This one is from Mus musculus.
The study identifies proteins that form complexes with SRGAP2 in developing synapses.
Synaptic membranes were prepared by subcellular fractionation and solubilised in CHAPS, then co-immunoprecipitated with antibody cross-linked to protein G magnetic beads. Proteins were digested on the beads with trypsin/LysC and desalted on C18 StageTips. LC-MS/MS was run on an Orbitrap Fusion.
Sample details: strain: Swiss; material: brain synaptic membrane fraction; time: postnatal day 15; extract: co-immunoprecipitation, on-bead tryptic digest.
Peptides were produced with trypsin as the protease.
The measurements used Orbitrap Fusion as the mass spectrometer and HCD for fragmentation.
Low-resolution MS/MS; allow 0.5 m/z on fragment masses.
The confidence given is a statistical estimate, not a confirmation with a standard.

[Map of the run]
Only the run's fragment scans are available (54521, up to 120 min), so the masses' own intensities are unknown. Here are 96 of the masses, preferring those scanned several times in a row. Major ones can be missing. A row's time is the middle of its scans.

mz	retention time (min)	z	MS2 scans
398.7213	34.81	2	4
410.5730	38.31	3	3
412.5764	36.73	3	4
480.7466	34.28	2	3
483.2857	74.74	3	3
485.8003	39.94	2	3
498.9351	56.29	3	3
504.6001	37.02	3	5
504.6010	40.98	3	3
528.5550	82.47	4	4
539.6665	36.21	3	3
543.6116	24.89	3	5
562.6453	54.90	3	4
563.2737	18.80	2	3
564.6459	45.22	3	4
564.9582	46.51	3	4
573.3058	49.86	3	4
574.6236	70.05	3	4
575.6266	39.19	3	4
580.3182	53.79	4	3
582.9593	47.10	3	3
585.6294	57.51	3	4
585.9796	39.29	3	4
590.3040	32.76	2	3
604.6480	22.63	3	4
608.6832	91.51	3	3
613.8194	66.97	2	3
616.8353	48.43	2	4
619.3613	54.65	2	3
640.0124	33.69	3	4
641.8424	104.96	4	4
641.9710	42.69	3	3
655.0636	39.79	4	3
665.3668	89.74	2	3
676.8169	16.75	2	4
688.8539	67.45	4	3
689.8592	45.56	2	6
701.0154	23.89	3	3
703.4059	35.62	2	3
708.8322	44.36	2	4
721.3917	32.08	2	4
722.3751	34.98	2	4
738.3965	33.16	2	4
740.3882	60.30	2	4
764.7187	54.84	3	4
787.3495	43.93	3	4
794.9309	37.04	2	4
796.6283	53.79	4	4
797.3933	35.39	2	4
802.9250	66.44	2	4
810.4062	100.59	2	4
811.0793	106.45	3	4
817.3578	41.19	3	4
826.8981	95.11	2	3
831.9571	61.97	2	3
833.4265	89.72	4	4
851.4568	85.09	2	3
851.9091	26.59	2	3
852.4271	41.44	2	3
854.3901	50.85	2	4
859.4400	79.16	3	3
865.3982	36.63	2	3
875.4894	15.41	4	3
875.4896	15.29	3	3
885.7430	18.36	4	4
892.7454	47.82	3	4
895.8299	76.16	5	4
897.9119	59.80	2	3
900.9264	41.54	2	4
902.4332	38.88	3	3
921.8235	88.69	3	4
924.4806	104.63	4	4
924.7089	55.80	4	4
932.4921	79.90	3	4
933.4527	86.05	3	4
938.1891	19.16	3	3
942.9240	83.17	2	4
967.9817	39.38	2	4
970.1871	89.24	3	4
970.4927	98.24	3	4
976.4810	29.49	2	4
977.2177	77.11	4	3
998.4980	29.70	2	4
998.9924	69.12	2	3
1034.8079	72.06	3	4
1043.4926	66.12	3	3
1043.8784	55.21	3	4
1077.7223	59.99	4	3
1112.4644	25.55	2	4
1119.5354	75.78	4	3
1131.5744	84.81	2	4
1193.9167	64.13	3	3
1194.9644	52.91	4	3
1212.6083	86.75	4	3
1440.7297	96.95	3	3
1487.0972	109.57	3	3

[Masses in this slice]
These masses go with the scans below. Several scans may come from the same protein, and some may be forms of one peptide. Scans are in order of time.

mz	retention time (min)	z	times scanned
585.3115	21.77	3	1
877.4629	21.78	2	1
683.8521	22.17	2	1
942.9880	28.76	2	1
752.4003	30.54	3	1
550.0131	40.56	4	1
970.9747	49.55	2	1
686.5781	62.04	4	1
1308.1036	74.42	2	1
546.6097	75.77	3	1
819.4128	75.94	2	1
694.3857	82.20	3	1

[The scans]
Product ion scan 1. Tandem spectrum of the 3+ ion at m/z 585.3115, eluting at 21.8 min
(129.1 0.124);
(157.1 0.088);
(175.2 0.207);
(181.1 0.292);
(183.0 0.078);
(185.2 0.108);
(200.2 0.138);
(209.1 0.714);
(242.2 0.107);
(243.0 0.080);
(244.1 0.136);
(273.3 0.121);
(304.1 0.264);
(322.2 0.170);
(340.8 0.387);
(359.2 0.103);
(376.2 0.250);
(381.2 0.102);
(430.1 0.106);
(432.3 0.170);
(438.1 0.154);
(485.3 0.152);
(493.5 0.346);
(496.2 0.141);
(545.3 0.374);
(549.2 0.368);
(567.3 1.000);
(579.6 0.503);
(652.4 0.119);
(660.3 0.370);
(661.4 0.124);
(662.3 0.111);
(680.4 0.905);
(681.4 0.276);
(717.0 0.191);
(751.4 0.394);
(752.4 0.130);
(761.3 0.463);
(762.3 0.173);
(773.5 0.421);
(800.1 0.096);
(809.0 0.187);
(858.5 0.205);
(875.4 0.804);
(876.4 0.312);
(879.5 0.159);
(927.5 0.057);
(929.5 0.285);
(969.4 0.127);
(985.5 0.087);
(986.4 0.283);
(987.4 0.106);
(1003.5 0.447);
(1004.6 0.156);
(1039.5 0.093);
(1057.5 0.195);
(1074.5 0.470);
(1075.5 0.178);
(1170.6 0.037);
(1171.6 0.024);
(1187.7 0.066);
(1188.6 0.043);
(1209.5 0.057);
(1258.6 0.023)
Sequences that fit:
  HALSSALAQNTDLKER | high, 99%
Source protein: Oxysterol-binding protein-related protein 3 (Osbpl3, Q9DBS9)
Ions assigned: {"b6": 567.3, "b7": 680.4, "y7": 875.4, "b2": 209.1, "precursor-H2O^3": 579.6, "y9": 1074.5, "y6": 761.3, "y8": 1003.5, "y14^2": 773.5, "b8": 751.4, "b7^2": 340.8, "y4": 545.3, "y5": 660.3, "b6-H2O": 549.2, "y7 iso1": 876.4, "a2": 181.1, "y8-NH3": 986.4, "b7 iso1": 681.4, "y2": 304.1, "b8^2": 376.2, "y1": 175.2, "y7-NH3": 858.5, "y9-NH3": 1057.5, "y13^2 or b14-H2O^2": 717.0, "y15^2": 809.0, "y9 iso1": 1075.5, "y6 iso1": 762.3, "b3": 322.2, "y3": 432.3, "b9": 879.5, "y8 iso1": 1004.6, "y7^2": 438.1, "b5": 496.2, "b8 iso1": 752.4, "y5 iso1": 661.4, "y4^2": 273.3, "a7": 652.4, "y8-NH3 iso1": 987.4, "y9^3": 359.2, "a4 or y6^2": 381.2, "y15-H2O^2": 800.1, "y1-H2O": 157.1, "y8-H2O": 985.5, "y10": 1187.7, "b12": 1209.5, "y10 iso1": 1188.6, "y10-NH3": 1170.6, "y10-NH3 iso1": 1171.6, "y11": 1258.6}

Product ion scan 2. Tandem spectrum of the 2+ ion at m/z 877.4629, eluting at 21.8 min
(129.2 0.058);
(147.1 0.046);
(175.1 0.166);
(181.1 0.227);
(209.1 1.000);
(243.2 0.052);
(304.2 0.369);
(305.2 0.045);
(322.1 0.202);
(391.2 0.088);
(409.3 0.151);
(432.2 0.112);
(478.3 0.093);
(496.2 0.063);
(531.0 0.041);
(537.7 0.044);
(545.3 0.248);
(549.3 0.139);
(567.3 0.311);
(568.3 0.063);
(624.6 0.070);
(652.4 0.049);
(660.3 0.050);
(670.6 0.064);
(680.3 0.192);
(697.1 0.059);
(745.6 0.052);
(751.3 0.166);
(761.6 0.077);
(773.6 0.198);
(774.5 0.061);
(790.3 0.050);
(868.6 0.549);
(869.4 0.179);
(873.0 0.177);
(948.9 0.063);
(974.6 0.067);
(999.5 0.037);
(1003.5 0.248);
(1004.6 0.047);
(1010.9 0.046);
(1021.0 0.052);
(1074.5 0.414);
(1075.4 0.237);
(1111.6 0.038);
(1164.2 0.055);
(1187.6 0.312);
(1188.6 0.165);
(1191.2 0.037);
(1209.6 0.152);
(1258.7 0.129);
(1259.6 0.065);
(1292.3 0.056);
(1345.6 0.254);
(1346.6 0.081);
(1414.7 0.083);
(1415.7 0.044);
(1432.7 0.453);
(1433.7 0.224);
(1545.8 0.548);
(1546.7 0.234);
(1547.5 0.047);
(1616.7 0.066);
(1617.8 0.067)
The same neutral mass as scan 1, at another charge and at about the same time. Recurring here: scan 1's y4, y5, y6, y8, y9, y10, y11 and y14^2.
Sequences that fit:
  HALSSALAQNTDLKER | high, 99%
Source protein: Oxysterol-binding protein-related protein 3 (Osbpl3, Q9DBS9)
Ions assigned: {"b2": 209.1, "precursor-H2O^2": 868.6, "y14": 1545.8, "y13": 1432.7, "y9": 1074.5, "y2": 304.2, "y10": 1187.6, "b6": 567.3, "y12": 1345.6, "y4": 545.3, "y8": 1003.5, "y9 iso1": 1075.4, "y14 iso1": 1546.7, "a2": 181.1, "b3": 322.1, "y14^2": 773.6, "b7": 680.3, "y1": 175.1, "b8": 751.3, "y10 iso1": 1188.6, "b12": 1209.6, "b4": 409.3, "b6-H2O": 549.3, "y11": 1258.7, "y3": 432.2, "b5-H2O": 478.3, "b4-H2O": 391.2, "y13-H2O": 1414.7, "y12 iso1": 1346.6, "y6": 761.6, "y11 iso1": 1259.6, "b5": 496.2, "b6 iso1": 568.3, "y5": 660.3, "a7": 652.4, "y8 iso1": 1004.6, "y9^2": 537.7}

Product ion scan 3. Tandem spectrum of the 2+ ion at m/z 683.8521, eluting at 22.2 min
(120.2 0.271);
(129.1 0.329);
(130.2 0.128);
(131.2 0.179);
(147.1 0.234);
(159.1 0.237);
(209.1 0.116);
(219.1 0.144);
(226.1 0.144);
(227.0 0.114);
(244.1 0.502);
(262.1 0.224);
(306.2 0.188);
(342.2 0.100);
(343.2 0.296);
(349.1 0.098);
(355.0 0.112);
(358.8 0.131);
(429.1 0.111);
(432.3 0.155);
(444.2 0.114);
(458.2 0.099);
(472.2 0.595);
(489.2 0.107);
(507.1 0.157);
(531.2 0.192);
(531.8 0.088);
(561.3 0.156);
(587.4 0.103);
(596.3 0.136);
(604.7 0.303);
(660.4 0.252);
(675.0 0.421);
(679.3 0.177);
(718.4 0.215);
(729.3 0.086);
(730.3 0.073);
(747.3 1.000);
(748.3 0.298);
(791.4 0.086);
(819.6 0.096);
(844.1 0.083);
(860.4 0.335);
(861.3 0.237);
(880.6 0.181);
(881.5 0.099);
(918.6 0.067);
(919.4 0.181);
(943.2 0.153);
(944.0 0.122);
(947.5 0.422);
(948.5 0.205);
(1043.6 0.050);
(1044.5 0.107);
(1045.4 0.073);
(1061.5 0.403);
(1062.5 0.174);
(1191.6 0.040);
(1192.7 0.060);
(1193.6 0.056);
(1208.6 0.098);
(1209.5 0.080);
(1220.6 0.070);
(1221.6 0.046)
Sequences that fit:
  SAFNSISVEREK | high, 99%
Source protein: Oxysterol-binding protein-related protein 3 (Osbpl3, Q9DBS9)
Ions assigned: {"y6": 747.3, "y8": 947.5, "precursor-H2O^2": 675.0, "y9": 1061.5, "y7": 860.4, "y1-H2O": 129.1, "y10^2": 604.7, "y6 iso1": 748.3, "Imm-F": 120.2, "y5": 660.4, "y7 iso1": 861.3, "b2": 159.1, "y1": 147.1, "y8 iso1": 948.5, "y9^2": 531.2, "b3": 306.2, "a2": 131.2, "a7": 679.3, "y9 iso1": 1062.5, "b5": 507.1, "y4": 561.3, "y3": 432.3, "b5-H2O": 489.2, "y9-NH3": 1044.5, "y10": 1208.6, "y10 iso1": 1209.5, "y9-NH3 iso1": 1045.4, "b11": 1220.6, "b9-NH3": 918.6, "a11": 1192.7, "y9-H2O": 1043.6, "b11 iso1": 1221.6, "y10-NH3": 1191.6}

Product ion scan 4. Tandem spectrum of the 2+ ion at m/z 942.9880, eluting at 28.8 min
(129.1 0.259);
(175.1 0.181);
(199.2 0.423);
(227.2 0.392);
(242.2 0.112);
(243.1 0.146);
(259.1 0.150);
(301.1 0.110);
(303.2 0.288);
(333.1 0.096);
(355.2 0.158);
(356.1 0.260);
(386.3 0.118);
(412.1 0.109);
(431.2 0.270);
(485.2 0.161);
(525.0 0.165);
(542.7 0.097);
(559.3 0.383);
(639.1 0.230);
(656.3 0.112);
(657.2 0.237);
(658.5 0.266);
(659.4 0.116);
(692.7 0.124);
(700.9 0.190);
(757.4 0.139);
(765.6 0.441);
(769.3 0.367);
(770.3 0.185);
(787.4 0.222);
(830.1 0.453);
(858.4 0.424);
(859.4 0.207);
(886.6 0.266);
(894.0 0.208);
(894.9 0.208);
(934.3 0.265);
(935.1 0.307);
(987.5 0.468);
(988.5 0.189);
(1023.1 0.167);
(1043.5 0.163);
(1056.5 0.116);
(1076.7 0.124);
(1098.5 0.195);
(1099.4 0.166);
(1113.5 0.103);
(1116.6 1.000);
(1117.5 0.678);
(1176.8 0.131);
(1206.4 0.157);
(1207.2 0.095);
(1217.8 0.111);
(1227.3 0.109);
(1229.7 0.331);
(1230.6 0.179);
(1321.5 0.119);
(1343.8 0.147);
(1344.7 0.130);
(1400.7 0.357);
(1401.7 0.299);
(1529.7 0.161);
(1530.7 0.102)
Sequences that fit:
  LLEEGNIEEAEVQKQR | high, 99%
Source protein: Oxysterol-binding protein-related protein 3 (Osbpl3, Q9DBS9)
Ions assigned: {"y9": 1116.6, "y9 iso1": 1117.5, "y8": 987.5, "y14^2": 830.1, "y13^2": 765.6, "y7": 858.4, "a2": 199.2, "b2": 227.2, "y4": 559.3, "b7": 769.3, "y12": 1400.7, "y10": 1229.7, "y12 iso1": 1401.7, "y2": 303.2, "y3": 431.2, "y15^2": 886.6, "y5": 658.5, "precursor-H2O^2": 934.3, "b3": 356.1, "y6": 787.4, "y7 iso1": 859.4, "b10": 1098.5, "y12^2": 700.9, "y8 iso1": 988.5, "b7 iso1": 770.3, "y1": 175.1, "y10 iso1": 1230.6, "b10 iso1": 1099.4, "b4": 485.2, "y13": 1529.7, "y11": 1343.8, "y11 iso1": 1344.7, "y5 iso1": 659.4, "b6": 656.3, "y13 iso1": 1530.7}

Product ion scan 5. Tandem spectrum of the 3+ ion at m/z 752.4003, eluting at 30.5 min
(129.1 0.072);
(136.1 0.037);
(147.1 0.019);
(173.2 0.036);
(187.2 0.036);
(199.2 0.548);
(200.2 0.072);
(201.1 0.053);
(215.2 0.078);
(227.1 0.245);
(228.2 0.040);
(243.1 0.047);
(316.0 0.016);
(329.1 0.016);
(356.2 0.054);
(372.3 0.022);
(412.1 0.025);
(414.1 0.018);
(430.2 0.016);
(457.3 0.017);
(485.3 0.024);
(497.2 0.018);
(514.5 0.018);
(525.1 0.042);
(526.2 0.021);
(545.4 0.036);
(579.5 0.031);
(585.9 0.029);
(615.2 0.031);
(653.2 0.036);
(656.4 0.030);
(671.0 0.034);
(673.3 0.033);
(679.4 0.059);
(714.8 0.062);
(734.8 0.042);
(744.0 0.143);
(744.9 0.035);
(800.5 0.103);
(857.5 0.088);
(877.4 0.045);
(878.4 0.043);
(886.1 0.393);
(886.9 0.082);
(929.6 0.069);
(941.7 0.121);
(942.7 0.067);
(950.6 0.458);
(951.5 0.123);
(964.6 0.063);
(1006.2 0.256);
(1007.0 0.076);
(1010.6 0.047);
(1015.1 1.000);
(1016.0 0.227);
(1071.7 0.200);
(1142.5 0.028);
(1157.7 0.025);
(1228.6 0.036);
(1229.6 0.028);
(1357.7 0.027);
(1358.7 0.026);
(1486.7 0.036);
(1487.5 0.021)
Against scan 4, this peptide measures about 370.22 Da heavier. The peaks in common include scan 4's b2, b3 and b4. Moved by the same mass: scan 4's y1 to 545.4 (y4 here), y2 to 673.3 (y5 here), y4 to 929.6 (y7 here), y6 to 1157.7 (y9 here), y7 to 1228.6 (y10 here).
Sequences that fit:
  LLEEGNIEEAEVQKQRIEK | high, 99%
Source protein: Oxysterol-binding protein-related protein 3 (Osbpl3, Q9DBS9)
Ions assigned: {"y17^2": 1015.1, "a2": 199.2, "y16^2": 950.6, "y15^2": 886.1, "y17-H2O^2": 1006.2, "b2": 227.1, "y18^2": 1071.7, "y12^2": 744.0, "y16-H2O^2": 941.7, "y13^2": 800.5, "y14^2": 857.5, "y1-H2O": 129.1, "y7": 929.6, "y11^2": 679.4, "b3": 356.2, "y8-H2O": 1010.6, "y10": 1228.6, "y4": 545.4, "y12": 1486.7, "y5": 673.3, "y10^2": 615.2, "y9^2": 579.5, "y10 iso1": 1229.6, "y11": 1357.7, "y11 iso1": 1358.7, "y9": 1157.7, "b4": 485.3, "y3-NH3": 372.3, "y12 iso1": 1487.5, "y1": 147.1}

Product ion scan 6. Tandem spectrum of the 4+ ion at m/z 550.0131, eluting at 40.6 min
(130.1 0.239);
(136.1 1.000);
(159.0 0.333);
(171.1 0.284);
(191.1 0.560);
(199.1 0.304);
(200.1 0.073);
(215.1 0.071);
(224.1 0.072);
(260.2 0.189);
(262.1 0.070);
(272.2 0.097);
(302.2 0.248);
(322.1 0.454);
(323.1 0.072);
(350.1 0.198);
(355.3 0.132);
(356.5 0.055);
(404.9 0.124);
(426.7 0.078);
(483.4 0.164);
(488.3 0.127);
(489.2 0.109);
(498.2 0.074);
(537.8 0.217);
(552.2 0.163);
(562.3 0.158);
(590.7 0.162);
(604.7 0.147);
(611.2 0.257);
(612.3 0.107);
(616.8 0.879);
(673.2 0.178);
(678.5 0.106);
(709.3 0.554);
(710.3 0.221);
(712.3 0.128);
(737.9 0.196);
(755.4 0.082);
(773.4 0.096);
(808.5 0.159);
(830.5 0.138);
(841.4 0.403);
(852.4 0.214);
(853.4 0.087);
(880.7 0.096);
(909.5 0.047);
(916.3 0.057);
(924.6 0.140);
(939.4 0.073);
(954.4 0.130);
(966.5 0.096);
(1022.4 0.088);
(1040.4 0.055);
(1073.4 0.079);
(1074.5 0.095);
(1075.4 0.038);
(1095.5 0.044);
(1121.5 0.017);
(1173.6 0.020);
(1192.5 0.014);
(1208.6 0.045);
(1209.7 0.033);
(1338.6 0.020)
Sequences that fit:
  YWSTNAHEIEGTVFDRSGK | high, 99%
Source protein: Oxysterol-binding protein-related protein 3 (Osbpl3, Q9DBS9)
Ions assigned: {"Imm-Y": 136.1, "b10^2 or y17^3": 616.8, "y6": 709.3, "a2": 322.1, "Imm-W": 159.0, "y1-NH3": 130.1, "y6 iso1": 710.3, "b2": 350.1, "y13^2": 737.9, "b9^2": 552.2, "y7": 808.5, "y5": 562.3, "y11^2": 604.7, "y17^2": 924.6, "y15^2": 830.5, "y6^2": 355.3, "b16^2": 954.4, "y7^2": 404.9, "y9": 966.5, "y14^2": 773.4, "y4^2": 224.1, "y8": 909.5, "y11": 1208.6, "y10": 1095.5, "y11 iso1": 1209.7}

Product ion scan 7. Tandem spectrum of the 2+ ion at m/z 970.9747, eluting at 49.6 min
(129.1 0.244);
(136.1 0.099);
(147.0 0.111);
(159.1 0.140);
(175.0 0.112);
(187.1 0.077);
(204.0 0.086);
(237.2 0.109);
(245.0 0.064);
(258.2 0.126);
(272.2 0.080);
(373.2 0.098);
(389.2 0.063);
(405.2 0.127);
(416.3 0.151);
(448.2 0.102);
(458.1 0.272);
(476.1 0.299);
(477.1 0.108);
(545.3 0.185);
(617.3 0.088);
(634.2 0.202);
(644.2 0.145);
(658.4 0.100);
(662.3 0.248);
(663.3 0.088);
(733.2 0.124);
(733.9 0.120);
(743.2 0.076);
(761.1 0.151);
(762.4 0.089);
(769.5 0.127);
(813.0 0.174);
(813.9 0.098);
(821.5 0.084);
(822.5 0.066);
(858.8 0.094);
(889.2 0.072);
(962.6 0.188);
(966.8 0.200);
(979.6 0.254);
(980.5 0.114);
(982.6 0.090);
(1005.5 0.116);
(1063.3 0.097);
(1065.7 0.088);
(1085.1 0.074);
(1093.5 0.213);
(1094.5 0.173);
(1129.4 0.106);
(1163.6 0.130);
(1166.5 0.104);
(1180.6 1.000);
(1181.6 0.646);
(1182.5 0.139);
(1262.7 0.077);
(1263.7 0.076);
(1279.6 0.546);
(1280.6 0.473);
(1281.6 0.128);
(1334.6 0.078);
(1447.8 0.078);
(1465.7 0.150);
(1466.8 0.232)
Sequences that fit:
  SSDDAWVSNGTYLELRK | high, 99%
Source protein: Oxysterol-binding protein-related protein 3 (Osbpl3, Q9DBS9)
Ions assigned: {"y10": 1180.6, "y10 iso1": 1181.6, "y11": 1279.6, "y11 iso1": 1280.6, "b5": 476.1, "b5-H2O": 458.1, "y8": 979.6, "b6": 662.3, "y1-H2O": 129.1, "y9": 1093.5, "a6": 634.2, "y4": 545.3, "y9 iso1": 1094.5, "b7": 761.1, "y3": 416.3, "y12": 1465.7, "b6-H2O": 644.2, "Imm-W": 159.1, "y10-NH3": 1163.6, "b4": 405.2, "y8 iso1": 980.5, "b2": 175.0, "y1 or a2": 147.0, "b5 iso1": 477.1, "a5": 448.2, "y5": 658.4, "Imm-Y": 136.1, "b6 iso1": 663.3, "y6": 821.5, "b3-H2O": 272.2, "y12-H2O": 1447.8, "y11-NH3": 1262.7, "b7-H2O": 743.2, "y11-NH3 iso1": 1263.7}

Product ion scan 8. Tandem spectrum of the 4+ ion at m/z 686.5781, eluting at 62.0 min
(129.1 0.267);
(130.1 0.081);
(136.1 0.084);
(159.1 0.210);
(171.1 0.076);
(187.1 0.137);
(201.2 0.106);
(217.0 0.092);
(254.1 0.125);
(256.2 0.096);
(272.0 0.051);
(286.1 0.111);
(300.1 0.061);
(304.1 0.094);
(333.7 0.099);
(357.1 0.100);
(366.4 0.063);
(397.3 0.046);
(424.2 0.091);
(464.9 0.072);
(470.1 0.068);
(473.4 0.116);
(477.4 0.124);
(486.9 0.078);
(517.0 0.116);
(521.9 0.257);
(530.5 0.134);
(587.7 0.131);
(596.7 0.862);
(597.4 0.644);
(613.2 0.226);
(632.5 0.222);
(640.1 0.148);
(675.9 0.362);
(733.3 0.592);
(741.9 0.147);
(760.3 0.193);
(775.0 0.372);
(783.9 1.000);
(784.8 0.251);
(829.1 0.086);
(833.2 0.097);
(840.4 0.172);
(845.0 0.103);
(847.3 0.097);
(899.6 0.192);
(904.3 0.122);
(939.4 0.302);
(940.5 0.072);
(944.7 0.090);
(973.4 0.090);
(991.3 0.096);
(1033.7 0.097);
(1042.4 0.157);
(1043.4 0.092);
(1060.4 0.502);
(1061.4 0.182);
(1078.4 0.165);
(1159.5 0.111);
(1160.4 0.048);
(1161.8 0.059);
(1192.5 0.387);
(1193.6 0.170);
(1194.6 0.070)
Sequences that fit:
  DVNHFFSGSSVTDSAPGVFESVSSRK | high, 99%
Source protein: Oxysterol-binding protein-related protein 3 (Osbpl3, Q9DBS9)
Ions assigned: {"y15^2": 783.9, "y11^2": 596.7, "y14^2": 733.3, "b10-H2O": 1060.4, "y11": 1192.5, "y15-H2O^2": 775.0, "y13^2": 675.9, "y8": 939.4, "y1-H2O": 129.1, "b5": 613.2, "y12^2": 632.5, "b6": 760.3, "y11 iso1": 1193.6, "b10": 1078.4, "a2": 187.1, "b8": 904.3, "b11-H2O": 1159.5, "b7": 847.3, "b9": 991.3, "b7^2": 424.2, "b9-H2O": 973.4, "y8 iso1": 940.5, "y8^2": 470.1}

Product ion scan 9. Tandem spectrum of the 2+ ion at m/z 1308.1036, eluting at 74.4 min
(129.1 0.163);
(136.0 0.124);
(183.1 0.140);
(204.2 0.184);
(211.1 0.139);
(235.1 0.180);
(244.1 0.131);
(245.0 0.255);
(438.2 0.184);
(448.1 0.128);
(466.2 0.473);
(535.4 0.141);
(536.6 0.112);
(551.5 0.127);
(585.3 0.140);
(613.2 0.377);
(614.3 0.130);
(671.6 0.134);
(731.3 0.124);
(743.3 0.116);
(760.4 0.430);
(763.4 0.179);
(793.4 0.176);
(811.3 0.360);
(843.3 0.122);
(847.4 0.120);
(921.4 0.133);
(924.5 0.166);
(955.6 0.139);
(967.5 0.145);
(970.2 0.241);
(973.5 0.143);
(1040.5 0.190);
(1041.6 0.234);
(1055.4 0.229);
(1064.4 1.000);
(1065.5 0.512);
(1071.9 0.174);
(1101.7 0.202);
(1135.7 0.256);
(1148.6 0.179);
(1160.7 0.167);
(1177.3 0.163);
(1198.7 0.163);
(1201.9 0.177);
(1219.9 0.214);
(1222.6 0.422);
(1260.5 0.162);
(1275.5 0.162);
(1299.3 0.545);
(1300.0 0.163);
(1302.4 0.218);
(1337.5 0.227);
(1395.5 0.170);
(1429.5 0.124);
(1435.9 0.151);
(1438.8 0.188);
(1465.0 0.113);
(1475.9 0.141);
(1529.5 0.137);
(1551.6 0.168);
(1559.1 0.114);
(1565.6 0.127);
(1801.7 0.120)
Against scan 8, the neutral mass is about 128.09 Da lighter. Shared peaks include scan 8's b5, b6 and b7. Shifted by that mass: scan 8's y8 to 811.3 (y7 here), y11 to 1064.4 (y10 here).
Sequences that fit:
  DVNHFFSGSSVTDSAPGVFESVSSR | high, 99%
Source protein: Oxysterol-binding protein-related protein 3 (Osbpl3, Q9DBS9)
Ions assigned: {"y10": 1064.4, "precursor-H2O^2": 1299.3, "y10 iso1": 1065.5, "b4": 466.2, "b6": 760.4, "y12": 1222.6, "b5": 613.2, "y7": 811.3, "y11": 1135.7, "y2-NH3": 245.0, "y13": 1337.5, "y14": 1438.8, "a4": 438.2, "y7-H2O": 793.4, "b15": 1551.6, "b11": 1177.3, "b12-H2O": 1260.5, "y9": 967.5, "b9-H2O": 973.5, "y5": 535.4, "a5": 585.3, "y2-H2O": 244.1, "b5 iso1": 614.3, "y4 or b4-H2O": 448.1, "b7": 847.4, "b6-NH3": 743.3}

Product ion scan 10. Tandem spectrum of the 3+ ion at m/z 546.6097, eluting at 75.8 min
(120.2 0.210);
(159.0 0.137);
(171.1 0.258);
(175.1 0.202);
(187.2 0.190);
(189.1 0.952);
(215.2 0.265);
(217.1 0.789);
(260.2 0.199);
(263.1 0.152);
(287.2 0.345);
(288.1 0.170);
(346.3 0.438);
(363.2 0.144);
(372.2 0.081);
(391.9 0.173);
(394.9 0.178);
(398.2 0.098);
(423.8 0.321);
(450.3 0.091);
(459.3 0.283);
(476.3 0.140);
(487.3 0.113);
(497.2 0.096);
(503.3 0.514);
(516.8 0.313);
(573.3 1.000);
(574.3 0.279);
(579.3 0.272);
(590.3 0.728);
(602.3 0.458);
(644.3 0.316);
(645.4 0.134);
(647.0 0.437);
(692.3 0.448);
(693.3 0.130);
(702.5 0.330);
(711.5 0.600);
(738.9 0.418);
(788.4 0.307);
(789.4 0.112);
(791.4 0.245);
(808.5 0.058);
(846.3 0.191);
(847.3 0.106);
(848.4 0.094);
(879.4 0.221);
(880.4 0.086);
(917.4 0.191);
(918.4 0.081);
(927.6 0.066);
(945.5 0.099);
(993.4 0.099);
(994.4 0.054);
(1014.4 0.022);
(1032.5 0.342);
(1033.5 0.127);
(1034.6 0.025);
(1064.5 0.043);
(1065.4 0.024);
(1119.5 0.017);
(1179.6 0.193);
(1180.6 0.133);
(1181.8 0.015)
Sequences that fit:
  SEELFDEWVSKLR | high, 99%
Source protein: Oxysterol-binding protein-related protein 3 (Osbpl3, Q9DBS9)
Ions assigned: {"a2": 189.1, "b2": 217.1, "y9^2": 590.3, "y11^2": 711.5, "y4": 503.3, "y5": 602.3, "y10^2": 647.0, "y8": 1032.5, "y8^2": 516.8, "y6": 788.4, "y7^2 or b4": 459.3, "y1": 175.1, "y9": 1179.6, "y7": 917.4, "y6^2": 394.9, "y2": 288.1, "Imm-W": 159.0, "y9 iso1": 1180.6, "y8 iso1": 1033.5, "y6 iso1": 789.4, "y3-H2O": 398.2, "y7-H2O^2": 450.3, "y7 iso1": 918.4, "y8-H2O": 1014.4}

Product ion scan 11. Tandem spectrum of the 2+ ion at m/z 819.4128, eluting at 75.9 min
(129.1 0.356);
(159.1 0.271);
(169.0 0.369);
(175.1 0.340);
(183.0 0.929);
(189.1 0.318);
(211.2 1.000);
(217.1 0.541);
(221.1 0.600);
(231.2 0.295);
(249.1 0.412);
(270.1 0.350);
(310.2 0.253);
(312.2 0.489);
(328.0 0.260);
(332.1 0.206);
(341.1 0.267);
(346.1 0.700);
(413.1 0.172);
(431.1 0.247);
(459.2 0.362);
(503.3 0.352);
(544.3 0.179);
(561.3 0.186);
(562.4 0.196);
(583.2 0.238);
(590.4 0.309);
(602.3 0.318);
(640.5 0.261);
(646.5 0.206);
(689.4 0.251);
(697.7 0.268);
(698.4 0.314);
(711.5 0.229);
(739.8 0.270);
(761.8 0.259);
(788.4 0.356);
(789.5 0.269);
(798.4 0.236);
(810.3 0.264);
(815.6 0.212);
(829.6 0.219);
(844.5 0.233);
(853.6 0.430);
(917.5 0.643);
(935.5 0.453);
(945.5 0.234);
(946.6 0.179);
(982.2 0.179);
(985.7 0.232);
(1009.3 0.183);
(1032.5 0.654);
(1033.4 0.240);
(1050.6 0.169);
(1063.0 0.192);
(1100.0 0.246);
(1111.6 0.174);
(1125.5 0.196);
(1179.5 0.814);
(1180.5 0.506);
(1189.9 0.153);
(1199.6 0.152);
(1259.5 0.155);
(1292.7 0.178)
The same neutral mass as scan 10, at another charge and at about the same time. Recurring here: scan 10's y4, y5, y6, y7, y8, y9, y9^2 and y11^2.
Sequences that fit:
  SEELFDEWVSKLR | high, 99%
Source protein: Oxysterol-binding protein-related protein 3 (Osbpl3, Q9DBS9)
Ions assigned: {"y9": 1179.5, "b3": 346.1, "y8": 1032.5, "y7": 917.5, "b2": 217.1, "y9 iso1": 1180.5, "b4": 459.2, "y6": 788.4, "y4": 503.3, "y2-H2O": 270.1, "y1": 175.1, "a2": 189.1, "y5": 602.3, "y9^2": 590.4, "Imm-W": 159.1, "precursor-H2O^2": 810.3, "b3-H2O": 328.0, "a4": 431.1, "y8 iso1": 1033.4, "y11^2": 711.5, "y10": 1292.7}

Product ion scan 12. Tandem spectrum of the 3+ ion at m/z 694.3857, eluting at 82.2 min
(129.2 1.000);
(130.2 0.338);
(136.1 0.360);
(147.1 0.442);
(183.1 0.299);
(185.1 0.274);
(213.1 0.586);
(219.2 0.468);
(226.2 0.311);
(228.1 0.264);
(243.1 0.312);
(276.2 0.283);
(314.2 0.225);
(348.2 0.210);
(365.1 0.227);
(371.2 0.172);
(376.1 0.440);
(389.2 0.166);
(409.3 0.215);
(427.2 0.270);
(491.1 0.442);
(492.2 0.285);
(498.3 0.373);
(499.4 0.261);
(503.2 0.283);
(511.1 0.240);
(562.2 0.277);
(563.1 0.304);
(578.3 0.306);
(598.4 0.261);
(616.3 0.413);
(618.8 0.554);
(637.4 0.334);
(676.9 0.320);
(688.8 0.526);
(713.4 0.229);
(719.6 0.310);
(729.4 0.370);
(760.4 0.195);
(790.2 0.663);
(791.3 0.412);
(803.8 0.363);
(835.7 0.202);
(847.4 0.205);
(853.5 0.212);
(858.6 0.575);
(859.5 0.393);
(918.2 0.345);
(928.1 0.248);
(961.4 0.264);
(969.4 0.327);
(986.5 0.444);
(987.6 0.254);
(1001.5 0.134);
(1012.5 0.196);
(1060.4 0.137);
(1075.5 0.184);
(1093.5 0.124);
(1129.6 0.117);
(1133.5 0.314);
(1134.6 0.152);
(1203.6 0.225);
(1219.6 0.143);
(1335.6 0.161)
Sequences that fit:
  LNHNVKELFQELLNLEK | high, 99%
Source protein: GTP-binding protein Di-Ras2 (Diras2, Q5PR73)
Ions assigned: {"b13^2": 790.2, "y7": 858.6, "y15^3": 618.8, "y8": 986.5, "y1": 147.1, "y5": 616.3, "y7 iso1": 859.5, "y6": 729.4, "b11^2": 676.9, "y9": 1133.5, "b5": 578.3, "b3^2": 183.1, "y2": 276.2, "y4": 503.2, "b2": 228.1, "y5-H2O": 598.4, "y8 iso1": 987.6, "b3": 365.1, "b3-NH3": 348.2, "b14^2": 847.4, "y3-H2O": 371.2, "y3": 389.2, "b11-NH3": 1335.6, "y9 iso1": 1134.6}

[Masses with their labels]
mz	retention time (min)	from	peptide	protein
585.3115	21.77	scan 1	HALSSALAQNTDLKER	Osbpl3
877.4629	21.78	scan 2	HALSSALAQNTDLKER	Osbpl3
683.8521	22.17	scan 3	SAFNSISVEREK	Osbpl3
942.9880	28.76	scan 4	LLEEGNIEEAEVQKQR	Osbpl3
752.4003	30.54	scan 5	LLEEGNIEEAEVQKQRIEK	Osbpl3
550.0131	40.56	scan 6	YWSTNAHEIEGTVFDRSGK	Osbpl3
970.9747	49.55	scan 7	SSDDAWVSNGTYLELRK	Osbpl3
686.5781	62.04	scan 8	DVNHFFSGSSVTDSAPGVFESVSSRK	Osbpl3
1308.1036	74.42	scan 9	DVNHFFSGSSVTDSAPGVFESVSSR	Osbpl3
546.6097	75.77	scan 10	SEELFDEWVSKLR	Osbpl3
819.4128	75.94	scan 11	SEELFDEWVSKLR	Osbpl3
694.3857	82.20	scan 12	LNHNVKELFQELLNLEK	Diras2

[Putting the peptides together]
- Scans 1, 2, 3, 4, 5, 6, 7, 8, 9, 10 and 11: 9 peptides of Oxysterol-binding protein-related protein 3 (Osbpl3, Q9DBS9). These scans cover residues 129-141, 157-182, 317-328, 350-365, 695-713, 784-802 and 826-842 of its 855 residues.